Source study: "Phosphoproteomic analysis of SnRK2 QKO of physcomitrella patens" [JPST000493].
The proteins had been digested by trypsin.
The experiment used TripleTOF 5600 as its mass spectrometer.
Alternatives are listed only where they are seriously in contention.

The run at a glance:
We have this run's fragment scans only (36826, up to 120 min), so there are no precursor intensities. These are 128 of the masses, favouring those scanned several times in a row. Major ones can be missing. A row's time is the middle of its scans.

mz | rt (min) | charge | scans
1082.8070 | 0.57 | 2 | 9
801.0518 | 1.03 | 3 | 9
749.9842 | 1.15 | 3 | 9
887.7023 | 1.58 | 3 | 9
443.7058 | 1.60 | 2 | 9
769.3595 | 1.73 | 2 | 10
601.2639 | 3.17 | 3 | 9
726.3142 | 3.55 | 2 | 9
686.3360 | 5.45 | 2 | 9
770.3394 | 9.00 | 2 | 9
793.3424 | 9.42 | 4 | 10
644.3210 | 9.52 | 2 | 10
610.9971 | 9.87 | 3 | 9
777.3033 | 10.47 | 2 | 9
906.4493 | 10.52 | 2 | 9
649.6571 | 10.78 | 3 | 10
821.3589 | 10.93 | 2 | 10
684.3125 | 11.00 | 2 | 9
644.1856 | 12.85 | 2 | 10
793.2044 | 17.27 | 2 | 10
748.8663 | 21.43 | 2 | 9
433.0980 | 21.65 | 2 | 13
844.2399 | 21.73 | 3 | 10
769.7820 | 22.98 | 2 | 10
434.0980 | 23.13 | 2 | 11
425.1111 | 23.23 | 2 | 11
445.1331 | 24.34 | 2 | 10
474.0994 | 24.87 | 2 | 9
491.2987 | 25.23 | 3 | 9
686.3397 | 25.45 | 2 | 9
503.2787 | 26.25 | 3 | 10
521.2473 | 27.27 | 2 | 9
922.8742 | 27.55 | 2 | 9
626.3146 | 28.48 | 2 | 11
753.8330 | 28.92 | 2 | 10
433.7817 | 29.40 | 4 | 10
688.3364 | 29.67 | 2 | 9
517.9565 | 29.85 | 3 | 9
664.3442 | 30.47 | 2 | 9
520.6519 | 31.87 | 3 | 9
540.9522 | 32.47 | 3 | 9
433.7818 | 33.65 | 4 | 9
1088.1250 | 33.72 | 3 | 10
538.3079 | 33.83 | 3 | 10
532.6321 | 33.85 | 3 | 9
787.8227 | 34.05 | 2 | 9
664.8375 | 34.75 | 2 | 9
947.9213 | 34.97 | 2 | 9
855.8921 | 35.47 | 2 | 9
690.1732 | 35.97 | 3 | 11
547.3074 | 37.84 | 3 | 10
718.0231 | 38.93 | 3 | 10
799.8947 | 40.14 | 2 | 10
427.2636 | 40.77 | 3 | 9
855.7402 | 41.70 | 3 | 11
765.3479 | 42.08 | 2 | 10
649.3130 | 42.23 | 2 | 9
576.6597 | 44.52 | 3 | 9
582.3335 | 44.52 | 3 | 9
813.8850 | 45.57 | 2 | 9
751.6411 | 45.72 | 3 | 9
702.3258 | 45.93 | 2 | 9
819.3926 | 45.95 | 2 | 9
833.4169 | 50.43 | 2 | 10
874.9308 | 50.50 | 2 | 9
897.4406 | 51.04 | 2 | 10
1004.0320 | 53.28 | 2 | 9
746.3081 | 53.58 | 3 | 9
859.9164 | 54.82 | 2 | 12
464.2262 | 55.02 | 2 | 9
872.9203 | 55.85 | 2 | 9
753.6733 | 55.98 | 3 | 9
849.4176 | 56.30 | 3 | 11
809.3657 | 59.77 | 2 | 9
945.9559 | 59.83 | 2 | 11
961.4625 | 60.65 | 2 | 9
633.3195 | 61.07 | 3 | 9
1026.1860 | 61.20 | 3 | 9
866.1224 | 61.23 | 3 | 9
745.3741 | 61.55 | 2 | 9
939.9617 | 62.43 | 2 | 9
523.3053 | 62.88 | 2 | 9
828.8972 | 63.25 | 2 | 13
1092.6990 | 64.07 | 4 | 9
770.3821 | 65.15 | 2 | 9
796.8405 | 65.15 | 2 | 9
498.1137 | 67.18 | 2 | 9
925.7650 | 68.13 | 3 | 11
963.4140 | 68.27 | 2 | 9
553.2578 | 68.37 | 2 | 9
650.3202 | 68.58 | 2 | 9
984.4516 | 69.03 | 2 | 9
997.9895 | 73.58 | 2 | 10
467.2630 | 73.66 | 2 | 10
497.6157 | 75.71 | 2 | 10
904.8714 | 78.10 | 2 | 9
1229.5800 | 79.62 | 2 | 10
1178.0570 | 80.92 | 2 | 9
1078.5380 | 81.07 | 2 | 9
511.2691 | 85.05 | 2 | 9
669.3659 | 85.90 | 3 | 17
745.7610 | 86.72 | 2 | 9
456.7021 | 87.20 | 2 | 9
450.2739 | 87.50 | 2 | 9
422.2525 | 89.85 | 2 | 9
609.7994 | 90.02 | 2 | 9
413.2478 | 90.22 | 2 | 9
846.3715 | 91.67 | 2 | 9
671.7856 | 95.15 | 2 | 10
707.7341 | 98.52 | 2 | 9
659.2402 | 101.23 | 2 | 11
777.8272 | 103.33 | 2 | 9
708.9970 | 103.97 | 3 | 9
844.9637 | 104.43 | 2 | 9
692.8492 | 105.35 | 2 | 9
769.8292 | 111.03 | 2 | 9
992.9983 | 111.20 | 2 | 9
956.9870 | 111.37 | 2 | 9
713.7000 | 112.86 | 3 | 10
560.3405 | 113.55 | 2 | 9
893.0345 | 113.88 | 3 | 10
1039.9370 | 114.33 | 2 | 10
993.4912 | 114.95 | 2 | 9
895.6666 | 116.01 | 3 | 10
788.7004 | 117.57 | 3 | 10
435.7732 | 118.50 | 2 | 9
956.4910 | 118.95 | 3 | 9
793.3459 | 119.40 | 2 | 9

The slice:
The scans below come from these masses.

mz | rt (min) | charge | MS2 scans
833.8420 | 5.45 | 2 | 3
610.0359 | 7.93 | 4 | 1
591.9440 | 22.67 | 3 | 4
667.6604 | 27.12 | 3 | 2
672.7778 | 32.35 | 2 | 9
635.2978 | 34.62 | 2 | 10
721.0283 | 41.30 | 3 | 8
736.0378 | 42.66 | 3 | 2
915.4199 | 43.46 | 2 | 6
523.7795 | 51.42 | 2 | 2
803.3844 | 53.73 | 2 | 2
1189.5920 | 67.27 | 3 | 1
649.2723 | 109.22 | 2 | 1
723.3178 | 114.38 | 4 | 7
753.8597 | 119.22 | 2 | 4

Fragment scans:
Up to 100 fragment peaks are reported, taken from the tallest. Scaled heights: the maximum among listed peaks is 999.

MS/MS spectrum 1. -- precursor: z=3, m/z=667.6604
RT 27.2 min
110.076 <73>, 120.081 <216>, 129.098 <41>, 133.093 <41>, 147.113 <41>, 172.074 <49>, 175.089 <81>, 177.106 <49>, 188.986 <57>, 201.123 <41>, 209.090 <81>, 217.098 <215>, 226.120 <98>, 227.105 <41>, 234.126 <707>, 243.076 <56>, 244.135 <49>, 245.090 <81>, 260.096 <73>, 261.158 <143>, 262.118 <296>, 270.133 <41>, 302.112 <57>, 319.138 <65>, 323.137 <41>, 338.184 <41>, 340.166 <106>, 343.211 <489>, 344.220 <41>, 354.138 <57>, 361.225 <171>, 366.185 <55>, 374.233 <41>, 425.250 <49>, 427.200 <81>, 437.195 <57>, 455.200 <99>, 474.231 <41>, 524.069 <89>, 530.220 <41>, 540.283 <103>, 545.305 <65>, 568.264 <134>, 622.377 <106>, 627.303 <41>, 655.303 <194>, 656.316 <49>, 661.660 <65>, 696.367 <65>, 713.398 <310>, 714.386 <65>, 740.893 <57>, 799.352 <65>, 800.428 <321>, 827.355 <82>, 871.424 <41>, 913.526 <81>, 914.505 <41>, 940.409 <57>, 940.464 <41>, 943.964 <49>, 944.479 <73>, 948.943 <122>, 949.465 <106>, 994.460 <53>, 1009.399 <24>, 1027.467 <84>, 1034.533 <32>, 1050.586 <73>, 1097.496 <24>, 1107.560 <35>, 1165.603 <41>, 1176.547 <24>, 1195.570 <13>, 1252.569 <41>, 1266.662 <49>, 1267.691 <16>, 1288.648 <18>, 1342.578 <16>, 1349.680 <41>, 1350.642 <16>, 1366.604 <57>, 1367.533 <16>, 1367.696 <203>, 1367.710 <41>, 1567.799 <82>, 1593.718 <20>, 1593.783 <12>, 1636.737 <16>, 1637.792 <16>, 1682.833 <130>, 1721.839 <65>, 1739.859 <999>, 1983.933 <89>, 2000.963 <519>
Assignment: NFGDSITTDHISPAGNINK [0.99]
Ions assigned: 120.08 imm. F, 147.11 y1, 201.12 int(SI), 226.12 int(PAG), 234.13 a2, 245.09 b2-NH3, 261.16 y2, 262.12 b2, 302.11 b3-NH3, 319.14 b3, 338.18 int(HIS), 374.23 y3, 545.31 y5, 661.66 parent-H2O³⁺, 696.37 y7-NH3, 713.40 y7, 740.89 y14²⁺, 800.43 y8, 913.53 y9, 943.96 y18²⁺, 1050.59 y10, 1165.60 y11, 1266.66 y12, 1349.68 y13-H2O, 1350.64 y13-NH3, 1367.70 y13, 1567.80 y15, 1682.83 y16, 1721.84 y17-H2O, 1739.86 y17, 2000.96 parent

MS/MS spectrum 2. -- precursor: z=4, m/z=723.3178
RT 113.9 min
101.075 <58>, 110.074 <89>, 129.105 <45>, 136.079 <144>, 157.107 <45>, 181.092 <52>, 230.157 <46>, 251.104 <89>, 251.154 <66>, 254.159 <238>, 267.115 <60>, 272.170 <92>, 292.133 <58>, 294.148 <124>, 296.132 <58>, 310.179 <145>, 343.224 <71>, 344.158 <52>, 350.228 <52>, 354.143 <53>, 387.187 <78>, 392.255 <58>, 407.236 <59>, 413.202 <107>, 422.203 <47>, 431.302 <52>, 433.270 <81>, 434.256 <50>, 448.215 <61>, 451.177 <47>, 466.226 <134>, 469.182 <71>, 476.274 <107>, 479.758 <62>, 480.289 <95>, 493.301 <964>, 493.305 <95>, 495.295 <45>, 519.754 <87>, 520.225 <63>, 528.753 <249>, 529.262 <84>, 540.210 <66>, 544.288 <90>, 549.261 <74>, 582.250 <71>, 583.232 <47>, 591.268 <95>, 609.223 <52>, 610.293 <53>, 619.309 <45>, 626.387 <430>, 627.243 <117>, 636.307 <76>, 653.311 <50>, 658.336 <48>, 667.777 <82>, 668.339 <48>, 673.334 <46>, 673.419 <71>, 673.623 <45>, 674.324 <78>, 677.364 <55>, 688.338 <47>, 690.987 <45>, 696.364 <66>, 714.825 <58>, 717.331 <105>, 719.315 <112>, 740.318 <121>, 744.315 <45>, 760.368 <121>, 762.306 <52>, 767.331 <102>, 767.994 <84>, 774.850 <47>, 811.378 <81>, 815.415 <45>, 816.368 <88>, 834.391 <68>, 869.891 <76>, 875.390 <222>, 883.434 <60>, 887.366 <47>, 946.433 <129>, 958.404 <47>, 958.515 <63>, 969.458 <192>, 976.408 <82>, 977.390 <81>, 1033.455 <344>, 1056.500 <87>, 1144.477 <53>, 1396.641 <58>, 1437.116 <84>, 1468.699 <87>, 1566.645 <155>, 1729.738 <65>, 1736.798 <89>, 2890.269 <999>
Assignment: RPRT(+79.97)PPSTT(+79.97)PTVDYQSADSEHLM(+15.99)K [0.55]; or RPRT(+79.97)PPS(+79.97)TTPTVDYQSADSEHLM(+15.99)K [0.25]; or RPRT(+79.97)PPST(+79.97)TPTVDYQSADSEHLM(+15.99)K [0.15]
The fragments leave the site open.
Ions assigned under the best match: 110.07 imm. H, 254.16 b2, 294.15 y2, 354.14 int(SEH), 392.26 b3-H2O, 407.24 y3, 413.20 int(PTVD), 493.30 b4-H3PO4, 528.75 b9-H3PO4²⁺, 544.29 y4, 591.27 b4, 667.78 b11-H2O²⁺, 673.33 y5, 673.62 y17³⁺, 688.34 b5, 696.36 y6-CH4SO, 717.33 b12-H2O²⁺, 760.37 y6, 767.33 y20³⁺, 811.38 y14-H2O²⁺, 816.37 b14-H3PO4²⁺, 875.39 y7, 946.43 y8, 969.46 y9-CH4SO, 1033.46 y9, 1056.50 b9-H3PO4, 1144.48 y10-NH3, 1468.70 b13-H3PO4, 1566.65 b13, 1729.74 b14, 1736.80 y15

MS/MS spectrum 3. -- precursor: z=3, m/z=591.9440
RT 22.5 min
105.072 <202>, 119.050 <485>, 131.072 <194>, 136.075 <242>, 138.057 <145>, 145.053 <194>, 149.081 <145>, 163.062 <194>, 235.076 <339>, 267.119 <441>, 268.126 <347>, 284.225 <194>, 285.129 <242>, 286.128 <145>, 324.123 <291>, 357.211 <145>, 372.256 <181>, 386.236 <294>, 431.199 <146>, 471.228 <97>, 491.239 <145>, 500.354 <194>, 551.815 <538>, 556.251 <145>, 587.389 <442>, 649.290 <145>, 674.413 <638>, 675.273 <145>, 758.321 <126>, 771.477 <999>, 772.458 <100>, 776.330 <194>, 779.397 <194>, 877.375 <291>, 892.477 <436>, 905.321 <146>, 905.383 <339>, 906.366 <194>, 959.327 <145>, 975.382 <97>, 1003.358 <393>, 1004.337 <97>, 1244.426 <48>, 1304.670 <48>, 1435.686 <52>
Assignment: GGYGRDS(+79.97)TEPSSLLVR [0.70]; or GGYGRDST(+79.97)EPSSLLVR [0.15]
The fragments leave the site open.
Ions assigned under the best match: 136.08 imm. Y, 386.24 y7²⁺, 491.24 b5, 500.35 y4, 587.39 y5, 674.41 y6, 675.27 b7-H3PO4, 771.48 y7, 776.33 b8-H3PO4, 905.38 b9-H3PO4, 1003.36 b9

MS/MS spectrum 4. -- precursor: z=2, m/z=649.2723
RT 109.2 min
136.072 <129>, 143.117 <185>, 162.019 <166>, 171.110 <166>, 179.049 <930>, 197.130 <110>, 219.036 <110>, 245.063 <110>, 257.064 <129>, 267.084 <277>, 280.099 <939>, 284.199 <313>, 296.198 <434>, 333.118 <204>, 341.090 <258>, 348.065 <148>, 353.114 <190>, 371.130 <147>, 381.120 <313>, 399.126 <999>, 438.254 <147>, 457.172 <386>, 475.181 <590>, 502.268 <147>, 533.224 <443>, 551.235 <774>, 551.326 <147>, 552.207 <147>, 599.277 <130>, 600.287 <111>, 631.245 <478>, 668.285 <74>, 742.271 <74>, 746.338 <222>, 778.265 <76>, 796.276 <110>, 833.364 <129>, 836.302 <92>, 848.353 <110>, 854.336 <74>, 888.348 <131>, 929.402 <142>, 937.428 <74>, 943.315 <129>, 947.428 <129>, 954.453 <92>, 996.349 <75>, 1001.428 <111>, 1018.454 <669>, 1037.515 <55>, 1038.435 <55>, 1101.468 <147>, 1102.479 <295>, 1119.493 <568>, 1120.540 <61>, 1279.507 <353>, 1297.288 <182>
Assignment: GILAM(+15.99)DESNATC(+57.02) [0.99]
Ions assigned: 143.12 a2, 171.11 b2, 179.05 y1, 280.10 y2, 284.20 b3, 333.12 y3-H2O, 502.27 b5, 552.21 y5, 599.28 b6-H2O, 746.34 b7, 778.27 y7-H2O, 796.28 y7, 833.36 b8, 929.40 b9-H2O, 943.32 y8, 947.43 b9, 954.45 b10-CH4SO, 996.35 y9-H2O, 1001.43 b10-NH3, 1018.45 b10, 1101.47 b11-H2O, 1102.48 b11-NH3, 1119.49 b11

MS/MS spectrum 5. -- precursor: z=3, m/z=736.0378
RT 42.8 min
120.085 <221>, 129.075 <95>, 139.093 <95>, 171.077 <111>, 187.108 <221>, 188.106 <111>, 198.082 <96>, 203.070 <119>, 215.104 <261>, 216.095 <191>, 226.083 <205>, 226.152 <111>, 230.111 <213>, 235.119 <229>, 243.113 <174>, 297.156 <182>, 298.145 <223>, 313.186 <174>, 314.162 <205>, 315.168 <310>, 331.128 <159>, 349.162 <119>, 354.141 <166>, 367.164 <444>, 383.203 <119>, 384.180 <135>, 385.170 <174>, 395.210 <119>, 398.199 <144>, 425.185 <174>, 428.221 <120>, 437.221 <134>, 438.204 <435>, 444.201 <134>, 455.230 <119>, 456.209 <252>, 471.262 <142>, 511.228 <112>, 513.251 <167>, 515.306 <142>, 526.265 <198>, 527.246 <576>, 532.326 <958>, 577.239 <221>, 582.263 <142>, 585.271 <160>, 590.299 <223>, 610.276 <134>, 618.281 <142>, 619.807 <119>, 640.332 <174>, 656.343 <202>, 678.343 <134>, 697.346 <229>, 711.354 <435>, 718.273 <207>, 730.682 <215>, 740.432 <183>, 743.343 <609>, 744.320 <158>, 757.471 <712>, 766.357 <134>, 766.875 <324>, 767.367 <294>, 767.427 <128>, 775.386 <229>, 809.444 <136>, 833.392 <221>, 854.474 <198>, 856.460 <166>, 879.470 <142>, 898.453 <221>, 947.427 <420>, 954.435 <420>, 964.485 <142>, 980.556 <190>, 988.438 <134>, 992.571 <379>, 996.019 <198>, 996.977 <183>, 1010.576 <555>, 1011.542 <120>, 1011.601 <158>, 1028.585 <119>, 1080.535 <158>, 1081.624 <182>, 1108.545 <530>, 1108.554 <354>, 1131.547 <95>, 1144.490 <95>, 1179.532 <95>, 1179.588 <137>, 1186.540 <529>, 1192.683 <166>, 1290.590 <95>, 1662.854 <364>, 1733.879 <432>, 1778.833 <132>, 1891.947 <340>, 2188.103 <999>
Assignment: QSVSAALQNQAPSS(+79.97)PKPFLR [0.90]; or QSVSAALQNQAPS(+79.97)SPKPFLR [0.10]
The fragments leave the site open.
Ions assigned under the best match: 188.11 a2, 216.10 b2, 297.16 b3-H2O, 298.15 b3-NH3, 313.19 int(ALQ), 315.17 b3, 385.17 b4-NH3, 455.23 b5-H2O, 456.21 b5-NH3, 515.31 y4-NH3, 526.27 b6-H2O, 527.25 b6-NH3, 532.33 y4, 577.24 int(PSS(+79.97)PK), 590.30 y10²⁺, 640.33 b7-NH3, 711.35 y12²⁺, 740.43 y6-NH3, 757.47 y6, 766.88 y13-NH3²⁺, 775.39 y13²⁺, 996.02 y18²⁺, 1010.58 y9-H3PO4, 1080.54 b11-H2O, 1081.62 y10-H3PO4, 1108.55 y9, 1179.59 y10, 1662.85 y14, 1733.88 y15, 1891.95 y17

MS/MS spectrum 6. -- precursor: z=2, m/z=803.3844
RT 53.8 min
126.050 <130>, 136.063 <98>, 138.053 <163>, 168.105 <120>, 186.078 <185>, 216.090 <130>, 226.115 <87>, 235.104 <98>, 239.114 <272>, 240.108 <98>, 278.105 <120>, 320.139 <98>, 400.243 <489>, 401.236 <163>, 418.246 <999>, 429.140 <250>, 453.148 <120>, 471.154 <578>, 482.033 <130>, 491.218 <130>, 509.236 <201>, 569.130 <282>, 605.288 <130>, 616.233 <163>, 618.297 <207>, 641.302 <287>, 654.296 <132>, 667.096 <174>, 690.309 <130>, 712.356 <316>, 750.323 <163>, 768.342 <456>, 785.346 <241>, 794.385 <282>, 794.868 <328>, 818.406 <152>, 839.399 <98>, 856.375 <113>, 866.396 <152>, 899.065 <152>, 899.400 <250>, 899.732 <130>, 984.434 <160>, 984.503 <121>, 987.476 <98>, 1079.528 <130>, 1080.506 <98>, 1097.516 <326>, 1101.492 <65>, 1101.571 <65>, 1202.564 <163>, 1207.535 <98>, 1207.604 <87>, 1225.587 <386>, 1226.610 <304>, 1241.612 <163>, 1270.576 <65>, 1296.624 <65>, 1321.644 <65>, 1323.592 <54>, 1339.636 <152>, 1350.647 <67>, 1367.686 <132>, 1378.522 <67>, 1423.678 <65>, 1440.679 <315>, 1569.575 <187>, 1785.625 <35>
Assignment: HTPGTFTNQLQNTF [0.65]
Ions assigned: 239.11 b2, 491.22 y4-H2O, 509.24 y4, 605.29 y5-NH3, 641.30 b6, 794.39 parent-H2O²⁺, 794.87 parent-NH3²⁺, 1079.53 b10-H2O, 1080.51 b10-NH3, 1097.52 b10, 1207.60 b11-H2O, 1225.59 b11, 1321.64 b12-H2O, 1339.64 b12, 1350.65 y12-NH3, 1367.69 y12, 1423.68 b13-NH3, 1440.68 b13

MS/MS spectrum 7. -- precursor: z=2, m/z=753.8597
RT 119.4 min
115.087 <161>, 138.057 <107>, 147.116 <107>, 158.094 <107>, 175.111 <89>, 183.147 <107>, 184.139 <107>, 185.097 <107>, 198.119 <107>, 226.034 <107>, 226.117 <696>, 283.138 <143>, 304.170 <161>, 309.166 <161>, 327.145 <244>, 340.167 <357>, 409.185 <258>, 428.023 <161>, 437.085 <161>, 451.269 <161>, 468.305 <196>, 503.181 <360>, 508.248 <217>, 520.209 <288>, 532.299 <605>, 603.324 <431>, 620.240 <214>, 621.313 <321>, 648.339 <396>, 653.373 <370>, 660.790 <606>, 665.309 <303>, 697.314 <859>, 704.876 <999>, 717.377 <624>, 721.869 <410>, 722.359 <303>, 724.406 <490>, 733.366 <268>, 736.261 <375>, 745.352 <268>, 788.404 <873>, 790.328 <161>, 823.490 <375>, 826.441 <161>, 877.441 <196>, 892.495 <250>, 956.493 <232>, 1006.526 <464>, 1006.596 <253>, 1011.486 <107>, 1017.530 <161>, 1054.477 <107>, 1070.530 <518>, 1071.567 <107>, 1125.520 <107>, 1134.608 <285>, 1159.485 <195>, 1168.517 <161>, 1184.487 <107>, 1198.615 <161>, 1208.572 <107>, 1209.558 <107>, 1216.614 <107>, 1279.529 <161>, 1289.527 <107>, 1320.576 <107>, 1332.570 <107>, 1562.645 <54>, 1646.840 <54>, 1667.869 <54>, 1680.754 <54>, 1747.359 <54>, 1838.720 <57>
Assignment: IPQNS(+79.97)VANAPM(+15.99)IR [0.99]
Ions assigned: 158.09 y1-NH3, 183.15 a2, 283.14 int(NAP), 532.30 y4, 603.32 y5, 620.24 b5, 648.34 y12-H3PO4²⁺, 653.37 y6-CH4SO, 697.31 y12²⁺, 704.88 parent-H3PO4²⁺, 717.38 y6, 724.41 y7-CH4SO, 745.35 parent-NH3²⁺, 788.40 y7, 877.44 b9-H3PO4, 956.49 y9-H3PO4, 1054.48 y9, 1070.53 y10-H3PO4, 1168.52 y10, 1198.62 y11-H3PO4, 1279.53 y11-NH3

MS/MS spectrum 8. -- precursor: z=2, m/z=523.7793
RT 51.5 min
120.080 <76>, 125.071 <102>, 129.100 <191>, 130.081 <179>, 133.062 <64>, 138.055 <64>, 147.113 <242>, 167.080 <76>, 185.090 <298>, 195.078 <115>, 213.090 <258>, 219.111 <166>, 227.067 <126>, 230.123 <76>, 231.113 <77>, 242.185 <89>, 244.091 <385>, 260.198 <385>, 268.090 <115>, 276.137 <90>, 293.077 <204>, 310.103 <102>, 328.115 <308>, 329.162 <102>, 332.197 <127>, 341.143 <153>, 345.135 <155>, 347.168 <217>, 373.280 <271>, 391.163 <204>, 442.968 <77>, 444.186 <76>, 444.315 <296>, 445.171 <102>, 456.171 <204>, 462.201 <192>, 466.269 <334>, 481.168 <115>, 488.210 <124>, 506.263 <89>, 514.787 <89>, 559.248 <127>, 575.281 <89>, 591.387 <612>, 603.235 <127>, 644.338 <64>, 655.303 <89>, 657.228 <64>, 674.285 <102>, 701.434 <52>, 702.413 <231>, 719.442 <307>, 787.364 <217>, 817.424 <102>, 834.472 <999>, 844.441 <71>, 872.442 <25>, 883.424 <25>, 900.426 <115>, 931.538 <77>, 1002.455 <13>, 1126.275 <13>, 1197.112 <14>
Assignment: DPDQFALLK [0.99]
Ions assigned: 120.08 imm. F, 147.11 y1, 185.09 a2, 195.08 b2-H2O, 213.09 b2, 219.11 int(FA), 242.19 y2-H2O, 244.09 int(DQ), 260.20 y2, 276.14 int(QF), 310.10 b3-H2O, 328.12 b3, 332.20 int(FAL), 373.28 y3, 391.16 int(DQF), 444.32 y4, 456.17 b4, 462.20 int(DQFA), 466.27 y8²⁺, 559.25 int(PDQFA), 591.39 y5, 603.24 b5, 674.29 b6, 702.41 y6-NH3, 719.44 y6, 787.36 b7, 834.47 y7, 883.42 b8-NH3, 931.54 y8

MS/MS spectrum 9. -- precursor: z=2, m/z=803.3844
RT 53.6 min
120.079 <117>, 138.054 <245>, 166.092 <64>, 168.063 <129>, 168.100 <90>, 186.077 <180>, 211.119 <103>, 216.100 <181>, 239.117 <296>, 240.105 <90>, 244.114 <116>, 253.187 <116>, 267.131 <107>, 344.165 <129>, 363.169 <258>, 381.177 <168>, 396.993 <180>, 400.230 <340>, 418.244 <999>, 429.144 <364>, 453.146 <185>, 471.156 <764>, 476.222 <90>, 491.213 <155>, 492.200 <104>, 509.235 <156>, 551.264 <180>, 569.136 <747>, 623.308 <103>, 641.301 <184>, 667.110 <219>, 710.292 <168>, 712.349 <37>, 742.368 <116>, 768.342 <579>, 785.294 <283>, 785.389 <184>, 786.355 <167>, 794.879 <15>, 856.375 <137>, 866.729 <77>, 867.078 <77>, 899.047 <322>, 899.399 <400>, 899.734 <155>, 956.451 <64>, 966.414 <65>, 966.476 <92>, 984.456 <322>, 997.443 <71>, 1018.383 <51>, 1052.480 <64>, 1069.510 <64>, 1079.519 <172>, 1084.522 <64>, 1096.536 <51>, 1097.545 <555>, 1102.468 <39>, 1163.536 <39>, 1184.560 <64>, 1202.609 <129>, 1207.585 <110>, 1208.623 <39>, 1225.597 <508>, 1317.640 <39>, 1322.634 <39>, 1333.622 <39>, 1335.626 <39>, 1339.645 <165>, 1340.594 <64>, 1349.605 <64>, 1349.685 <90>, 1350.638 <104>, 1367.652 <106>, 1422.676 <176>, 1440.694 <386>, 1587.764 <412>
Assignment: HTPGTFTNQLQNTF [0.99]
Ions assigned: 120.08 imm. F, 211.12 a2, 239.12 b2, 267.13 y2, 363.17 y3-H2O, 381.18 y3, 476.22 b5-H2O, 492.20 y4-NH3, 509.24 y4, 641.30 b6, 794.88 parent-NH3²⁺, 984.46 b9, 1079.52 b10-H2O, 1097.55 b10, 1207.59 b11-H2O, 1225.60 b11, 1322.63 b12-NH3, 1339.65 b12, 1350.64 y12-NH3, 1367.65 y12, 1422.68 b13-H2O, 1440.69 b13

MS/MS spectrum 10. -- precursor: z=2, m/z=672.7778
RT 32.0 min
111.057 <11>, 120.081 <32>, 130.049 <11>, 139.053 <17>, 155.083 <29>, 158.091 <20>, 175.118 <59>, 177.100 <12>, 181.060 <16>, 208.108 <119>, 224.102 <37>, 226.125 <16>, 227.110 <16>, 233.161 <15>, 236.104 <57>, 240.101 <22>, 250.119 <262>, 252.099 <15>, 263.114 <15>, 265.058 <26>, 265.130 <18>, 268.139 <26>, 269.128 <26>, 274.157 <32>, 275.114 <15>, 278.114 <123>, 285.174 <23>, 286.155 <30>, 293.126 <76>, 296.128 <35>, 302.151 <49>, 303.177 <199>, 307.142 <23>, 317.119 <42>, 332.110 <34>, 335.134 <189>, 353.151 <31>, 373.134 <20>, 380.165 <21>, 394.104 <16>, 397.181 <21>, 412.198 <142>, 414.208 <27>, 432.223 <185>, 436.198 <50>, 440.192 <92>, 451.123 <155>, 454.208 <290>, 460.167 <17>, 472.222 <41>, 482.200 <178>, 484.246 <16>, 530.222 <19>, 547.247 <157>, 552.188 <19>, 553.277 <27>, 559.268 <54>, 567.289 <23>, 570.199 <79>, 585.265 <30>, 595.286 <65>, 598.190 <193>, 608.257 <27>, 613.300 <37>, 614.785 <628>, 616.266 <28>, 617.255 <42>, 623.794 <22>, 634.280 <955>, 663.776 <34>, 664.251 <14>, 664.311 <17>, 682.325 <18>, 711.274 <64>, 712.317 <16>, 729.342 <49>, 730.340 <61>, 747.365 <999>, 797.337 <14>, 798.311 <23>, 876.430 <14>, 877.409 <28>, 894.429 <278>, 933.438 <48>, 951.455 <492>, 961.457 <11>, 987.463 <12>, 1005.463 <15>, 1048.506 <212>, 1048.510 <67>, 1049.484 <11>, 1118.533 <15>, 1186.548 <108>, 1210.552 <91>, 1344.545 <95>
Assignment: (+42.01)-SS(+79.97)PGFLSDEQR [0.99]
Ions assigned: 120.08 imm. F, 130.05 b1, 155.08 int(PG), 158.09 y1-NH3, 175.12 y1, 265.06 int(S(+79.97)P), 286.16 y2-NH3, 296.13 b3-H3PO4, 302.15 int(PGF), 303.18 y2, 332.11 int(SDE), 353.15 b4-H3PO4, 373.13 int(DEQ), 394.10 b3, 414.21 y3-H2O, 432.22 y3, 451.12 b4, 460.17 int(SDEQ), 530.22 y4-NH3, 547.25 y4, 559.27 y10-H3PO4²⁺, 570.20 a5, 598.19 b5, 608.26 y10²⁺, 613.30 b6-H3PO4, 616.27 y5-H2O, 617.26 y5-NH3, 623.79 parent-H3PO4²⁺, 634.28 y5, 663.78 parent-H2O²⁺, 711.27 b6, 730.34 y6-NH3, 747.37 y6, 798.31 b7, 876.43 y7-H2O, 877.41 y7-NH3, 894.43 y7, 933.44 y8-H2O, 951.46 y8, 1048.51 y9, 1344.55 parent

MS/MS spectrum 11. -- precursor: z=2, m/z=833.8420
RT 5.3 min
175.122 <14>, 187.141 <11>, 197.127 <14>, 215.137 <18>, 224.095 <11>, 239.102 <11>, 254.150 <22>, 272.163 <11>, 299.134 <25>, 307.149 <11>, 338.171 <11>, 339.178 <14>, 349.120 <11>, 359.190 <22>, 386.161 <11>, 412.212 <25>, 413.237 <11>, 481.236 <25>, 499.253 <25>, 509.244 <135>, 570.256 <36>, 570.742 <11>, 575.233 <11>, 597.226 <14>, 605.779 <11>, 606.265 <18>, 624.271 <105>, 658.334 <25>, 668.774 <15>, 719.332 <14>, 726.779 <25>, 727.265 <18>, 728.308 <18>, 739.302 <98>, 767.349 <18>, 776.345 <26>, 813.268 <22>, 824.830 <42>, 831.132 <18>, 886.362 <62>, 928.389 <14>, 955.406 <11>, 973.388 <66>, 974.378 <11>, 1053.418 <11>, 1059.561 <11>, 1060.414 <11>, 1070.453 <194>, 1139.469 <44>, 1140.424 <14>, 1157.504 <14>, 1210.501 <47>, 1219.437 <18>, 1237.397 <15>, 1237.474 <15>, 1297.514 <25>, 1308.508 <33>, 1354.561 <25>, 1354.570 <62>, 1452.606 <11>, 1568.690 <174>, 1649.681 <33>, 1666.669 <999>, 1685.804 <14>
Assignment: LTGSAS(+79.97)PSFDDGNYR [0.99]
Ions assigned: 175.12 y1, 187.14 a2, 197.13 b2-H2O, 215.14 b2, 254.15 b3-H2O, 272.16 b3, 359.19 b4, 412.21 b5-H2O, 499.25 b6-H3PO4, 509.24 y4, 597.23 b6, 606.27 y5-H2O, 624.27 y5, 726.78 y13²⁺, 728.31 y14-H3PO4²⁺, 739.30 y6, 824.83 parent-H2O²⁺, 886.36 y7, 928.39 b9, 955.41 y8-H2O, 973.39 y8, 1053.42 y9-NH3, 1070.45 y9, 1139.47 y10-H3PO4, 1140.42 b11-H2O, 1210.50 y11-H3PO4, 1219.44 y10-H2O, 1237.47 y10, 1308.51 y11, 1354.57 y13-H3PO4, 1666.67 parent

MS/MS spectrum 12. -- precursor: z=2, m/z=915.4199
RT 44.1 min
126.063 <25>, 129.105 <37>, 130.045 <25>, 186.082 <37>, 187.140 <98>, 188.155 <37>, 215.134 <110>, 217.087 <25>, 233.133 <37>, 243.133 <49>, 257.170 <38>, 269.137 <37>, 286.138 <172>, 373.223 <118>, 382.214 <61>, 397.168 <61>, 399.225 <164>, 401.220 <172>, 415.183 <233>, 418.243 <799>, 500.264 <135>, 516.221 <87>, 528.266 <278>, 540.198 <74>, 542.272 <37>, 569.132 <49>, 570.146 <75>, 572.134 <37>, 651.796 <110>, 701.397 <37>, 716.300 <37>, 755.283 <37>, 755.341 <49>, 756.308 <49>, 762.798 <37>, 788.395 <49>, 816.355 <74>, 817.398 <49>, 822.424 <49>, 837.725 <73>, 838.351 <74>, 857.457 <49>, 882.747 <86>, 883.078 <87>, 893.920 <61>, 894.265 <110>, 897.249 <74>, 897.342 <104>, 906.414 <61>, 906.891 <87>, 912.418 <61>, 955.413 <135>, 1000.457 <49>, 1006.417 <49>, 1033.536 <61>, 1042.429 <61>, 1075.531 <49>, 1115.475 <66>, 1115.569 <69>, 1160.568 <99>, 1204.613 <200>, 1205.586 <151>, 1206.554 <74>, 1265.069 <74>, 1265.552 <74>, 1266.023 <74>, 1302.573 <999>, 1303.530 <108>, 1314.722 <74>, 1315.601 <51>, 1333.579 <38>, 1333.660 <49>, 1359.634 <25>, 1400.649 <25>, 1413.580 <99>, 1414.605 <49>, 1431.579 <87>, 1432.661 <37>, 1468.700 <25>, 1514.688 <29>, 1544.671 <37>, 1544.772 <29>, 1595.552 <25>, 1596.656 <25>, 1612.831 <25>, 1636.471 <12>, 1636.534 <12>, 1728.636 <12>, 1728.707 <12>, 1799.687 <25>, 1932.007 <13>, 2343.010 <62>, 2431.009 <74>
Assignment: GVEIEPYSSLNTS(+79.97)PTR [0.75]; or GVEIEPYSSLNT(+79.97)SPTR [0.10]
The fragments leave the site open.
Ions assigned under the best match: 286.14 b3, 373.22 y3, 399.23 b4, 528.27 b5, 651.80 y11²⁺, 716.30 y12²⁺, 788.40 b7, 857.46 y8-H3PO4, 906.41 parent-H2O²⁺, 906.89 parent-NH3²⁺, 955.41 y8, 1075.53 b10, 1204.61 y11-H3PO4, 1302.57 y11, 1333.66 y12-H3PO4, 1359.63 b13-H3PO4, 1413.58 y12-H2O, 1414.61 y12-NH3, 1544.67 y13

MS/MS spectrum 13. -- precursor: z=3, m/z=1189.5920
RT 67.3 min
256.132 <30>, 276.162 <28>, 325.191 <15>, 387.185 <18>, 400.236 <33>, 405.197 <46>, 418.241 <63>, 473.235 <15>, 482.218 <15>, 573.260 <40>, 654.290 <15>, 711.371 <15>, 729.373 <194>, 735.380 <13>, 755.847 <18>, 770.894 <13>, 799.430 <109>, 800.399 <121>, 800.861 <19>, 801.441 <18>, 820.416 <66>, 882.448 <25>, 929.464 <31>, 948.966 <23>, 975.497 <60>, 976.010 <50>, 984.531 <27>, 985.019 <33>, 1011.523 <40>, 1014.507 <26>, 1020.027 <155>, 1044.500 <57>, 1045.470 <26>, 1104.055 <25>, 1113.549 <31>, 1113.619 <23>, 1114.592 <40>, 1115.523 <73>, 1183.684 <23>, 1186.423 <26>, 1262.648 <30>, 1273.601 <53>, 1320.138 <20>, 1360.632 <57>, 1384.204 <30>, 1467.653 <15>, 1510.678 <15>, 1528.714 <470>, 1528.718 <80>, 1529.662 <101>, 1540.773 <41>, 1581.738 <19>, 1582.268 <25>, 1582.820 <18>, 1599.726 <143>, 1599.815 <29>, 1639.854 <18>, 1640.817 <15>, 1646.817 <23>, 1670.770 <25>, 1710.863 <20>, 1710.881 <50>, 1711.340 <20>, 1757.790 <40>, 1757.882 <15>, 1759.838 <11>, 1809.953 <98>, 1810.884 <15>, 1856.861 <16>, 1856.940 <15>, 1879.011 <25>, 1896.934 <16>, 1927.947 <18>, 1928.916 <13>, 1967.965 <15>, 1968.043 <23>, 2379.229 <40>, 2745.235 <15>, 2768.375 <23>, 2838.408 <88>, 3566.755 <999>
Assignment: RSVDDLITNVGGGGGAAVAVSAAPASSAADEAPQVEEK [0.99]
Ions assigned: 387.19 y3-H2O, 405.20 y3, 573.26 b5, 711.37 y6-H2O, 729.37 y6, 735.38 b16²⁺, 755.85 y15-H2O²⁺, 770.89 b17²⁺, 799.43 b7, 800.40 y7, 820.42 b18²⁺, 929.46 y8, 975.50 b22-H2O²⁺, 976.01 b22-NH3²⁺, 1011.52 b23-NH3²⁺, 1014.51 b9, 1020.03 b23²⁺, 1044.50 y9, 1104.06 b25²⁺, 1113.55 y24²⁺, 1115.52 y10, 1273.60 y12, 1360.63 y13, 1384.20 b31²⁺, 1510.68 y15-H2O, 1528.71 y15, 1540.77 b17, 1581.74 y16-H2O, 1599.73 y16, 1639.85 b18, 1670.77 y17, 1710.86 b37²⁺, 1710.88 b19, 1757.79 y18, 1809.95 b20, 1856.86 y19, 1927.95 y20, 1968.04 b22, 2768.38 y31, 2838.41 b32, 3566.76 parent

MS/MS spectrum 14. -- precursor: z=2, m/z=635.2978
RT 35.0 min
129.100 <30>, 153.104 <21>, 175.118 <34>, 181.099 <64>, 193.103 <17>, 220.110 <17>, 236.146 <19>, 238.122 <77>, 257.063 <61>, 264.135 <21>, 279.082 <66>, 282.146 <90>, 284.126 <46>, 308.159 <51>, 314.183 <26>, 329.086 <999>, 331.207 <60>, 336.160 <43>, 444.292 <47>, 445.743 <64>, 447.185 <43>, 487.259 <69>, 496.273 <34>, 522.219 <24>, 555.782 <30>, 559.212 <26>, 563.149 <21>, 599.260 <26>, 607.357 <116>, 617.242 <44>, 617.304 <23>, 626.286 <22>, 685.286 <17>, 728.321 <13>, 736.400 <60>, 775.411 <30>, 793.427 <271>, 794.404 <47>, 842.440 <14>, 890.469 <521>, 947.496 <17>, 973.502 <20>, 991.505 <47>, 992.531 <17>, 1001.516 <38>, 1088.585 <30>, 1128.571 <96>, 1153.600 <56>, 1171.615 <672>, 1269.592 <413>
Assignment: T(+79.97)PTPGEYLGVR [0.90]; or TPT(+79.97)PGEYLGVR [0.05]
The fragments leave the site open.
Ions assigned under the best match: 175.12 y1, 181.10 b2-H3PO4, 282.15 b3-H3PO4, 284.13 int(PGE), 314.18 y3-NH3, 331.21 y3, 444.29 y4, 445.74 y8²⁺, 447.19 int(PGEY), 487.26 y9-H2O²⁺, 496.27 y9²⁺, 607.36 y5, 626.29 parent-H2O²⁺, 728.32 b7-H3PO4, 736.40 y6, 775.41 y7-H2O, 793.43 y7, 890.47 y8, 973.50 y9-H2O, 991.51 y9, 1088.59 y10, 1269.59 parent

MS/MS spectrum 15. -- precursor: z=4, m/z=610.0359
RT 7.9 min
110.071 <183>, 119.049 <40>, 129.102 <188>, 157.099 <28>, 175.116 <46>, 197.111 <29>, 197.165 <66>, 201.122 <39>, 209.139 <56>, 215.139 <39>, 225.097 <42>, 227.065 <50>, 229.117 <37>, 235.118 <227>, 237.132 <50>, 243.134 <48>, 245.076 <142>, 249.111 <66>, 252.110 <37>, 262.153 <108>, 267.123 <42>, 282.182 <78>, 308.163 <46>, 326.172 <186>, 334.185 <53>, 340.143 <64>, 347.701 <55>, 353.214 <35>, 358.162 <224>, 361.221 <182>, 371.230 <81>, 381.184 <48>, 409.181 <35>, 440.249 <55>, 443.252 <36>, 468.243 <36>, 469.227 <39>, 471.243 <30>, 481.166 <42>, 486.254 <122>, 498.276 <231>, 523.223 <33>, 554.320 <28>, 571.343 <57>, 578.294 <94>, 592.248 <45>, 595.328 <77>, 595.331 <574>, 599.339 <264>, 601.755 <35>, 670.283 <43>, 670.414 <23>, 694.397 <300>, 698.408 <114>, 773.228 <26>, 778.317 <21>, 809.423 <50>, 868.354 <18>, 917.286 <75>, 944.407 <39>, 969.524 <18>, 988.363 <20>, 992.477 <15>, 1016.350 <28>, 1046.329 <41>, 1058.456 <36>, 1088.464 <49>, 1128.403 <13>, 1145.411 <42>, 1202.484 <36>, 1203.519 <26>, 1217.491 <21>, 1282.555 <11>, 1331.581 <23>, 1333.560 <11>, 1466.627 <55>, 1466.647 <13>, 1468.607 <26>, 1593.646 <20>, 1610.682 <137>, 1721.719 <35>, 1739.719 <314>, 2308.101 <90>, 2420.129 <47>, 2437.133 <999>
Assignment: KLEDIVPSSHNC(+305.07)DVPHVSR [0.90]
Ions assigned: 110.07 imm. H, 175.12 y1, 201.12 int(DI-CO), 209.14 int(HV-CO), 215.14 int(LE-CO), 225.10 int(SH), 227.07 int(ED-H2O), 229.12 int(DI), 235.12 b4-NH3²⁺, 237.13 int(HV), 243.13 int(LE), 245.08 int(ED), 252.11 int(HN), 262.15 y2, 334.19 int(VPH), 347.70 y6²⁺, 353.21 b3-H2O, 358.16 int(LED), 361.22 y3, 371.23 b3, 409.18 int(PSSH), 468.24 b4-H2O, 469.23 b4-NH3, 471.24 int(LEDI), 486.25 b4, 498.28 y4, 523.22 int(PSSHN), 571.34 a5, 578.29 y5-NH3, 595.33 y5, 599.34 b5, 670.41 a6, 694.40 y6, 698.41 b6, 778.32 y11²⁺, 809.42 y7, 969.52 b9, 1217.49 y8, 1468.61 y10, 1610.68 b12-H2O, 1721.72 y13-H2O, 1739.72 y13, 2437.13 parent

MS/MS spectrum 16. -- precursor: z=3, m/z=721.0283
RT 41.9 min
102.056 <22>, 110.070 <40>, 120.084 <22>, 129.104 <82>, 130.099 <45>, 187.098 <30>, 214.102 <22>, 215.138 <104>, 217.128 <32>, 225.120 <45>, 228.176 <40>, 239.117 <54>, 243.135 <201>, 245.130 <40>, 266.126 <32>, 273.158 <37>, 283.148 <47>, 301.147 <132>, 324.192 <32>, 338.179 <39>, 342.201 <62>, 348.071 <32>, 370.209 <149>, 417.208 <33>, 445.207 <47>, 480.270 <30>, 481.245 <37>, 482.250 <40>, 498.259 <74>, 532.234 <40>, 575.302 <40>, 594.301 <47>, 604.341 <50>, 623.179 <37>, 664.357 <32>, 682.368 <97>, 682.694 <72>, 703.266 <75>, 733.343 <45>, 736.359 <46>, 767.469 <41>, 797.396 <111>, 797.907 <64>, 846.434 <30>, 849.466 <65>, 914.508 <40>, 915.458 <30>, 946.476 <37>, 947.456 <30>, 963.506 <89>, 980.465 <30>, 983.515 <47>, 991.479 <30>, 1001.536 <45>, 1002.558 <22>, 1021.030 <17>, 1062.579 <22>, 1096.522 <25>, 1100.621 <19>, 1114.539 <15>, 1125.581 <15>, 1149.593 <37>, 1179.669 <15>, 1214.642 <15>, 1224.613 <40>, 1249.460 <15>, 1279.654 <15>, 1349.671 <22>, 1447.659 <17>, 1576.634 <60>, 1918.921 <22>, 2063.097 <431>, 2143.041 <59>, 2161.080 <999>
Assignment: ELVKPFAESVNLTHQPS(+79.97)GK [0.98]
Ions assigned: 102.06 a1, 110.07 imm. H, 129.10 y1-H2O, 215.14 a2, 225.12 b2-H2O, 243.14 b2, 273.16 y3-H3PO4, 324.19 b3-H2O, 342.20 b3, 370.21 y4-H3PO4, 445.21 int(PFAE), 482.25 y9-H3PO4²⁺, 498.26 y5-H3PO4, 575.30 y11-H3PO4²⁺, 664.36 b12²⁺, 797.40 y15-H3PO4²⁺, 849.47 y8-H3PO4, 914.51 b8, 963.51 y9-H3PO4, 983.52 b9-H2O, 1001.54 b9, 1062.58 y10-H3PO4, 1149.59 y11-H3PO4, 1214.64 b11, 1349.67 y13-H3PO4, 1447.66 y13, 1918.92 y17, 2161.08 parent

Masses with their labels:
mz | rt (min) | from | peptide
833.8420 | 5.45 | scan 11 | LTGSAS(+79.97)PSFDDGNYR
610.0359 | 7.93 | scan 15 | KLEDIVPSSHNC(+305.07)DVPHVSR
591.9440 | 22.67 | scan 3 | GGYGRDS(+79.97)TEPSSLLVR (site uncertain)
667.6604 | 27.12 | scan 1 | NFGDSITTDHISPAGNINK
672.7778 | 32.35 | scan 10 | (+42.01)-SS(+79.97)PGFLSDEQR
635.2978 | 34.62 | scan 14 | T(+79.97)PTPGEYLGVR (site uncertain)
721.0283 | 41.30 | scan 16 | ELVKPFAESVNLTHQPS(+79.97)GK
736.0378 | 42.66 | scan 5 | QSVSAALQNQAPSS(+79.97)PKPFLR (site uncertain)
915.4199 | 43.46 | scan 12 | GVEIEPYSSLNTS(+79.97)PTR (site uncertain)
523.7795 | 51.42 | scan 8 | DPDQFALLK
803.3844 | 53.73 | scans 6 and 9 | HTPGTFTNQLQNTF
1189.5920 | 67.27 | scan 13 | RSVDDLITNVGGGGGAAVAVSAAPASSAADEAPQVEEK
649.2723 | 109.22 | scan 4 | GILAM(+15.99)DESNATC(+57.02)
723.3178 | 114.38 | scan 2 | RPRT(+79.97)PPSTT(+79.97)PTVDYQSADSEHLM(+15.99)K (site uncertain)
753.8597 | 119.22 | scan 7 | IPQNS(+79.97)VANAPM(+15.99)IR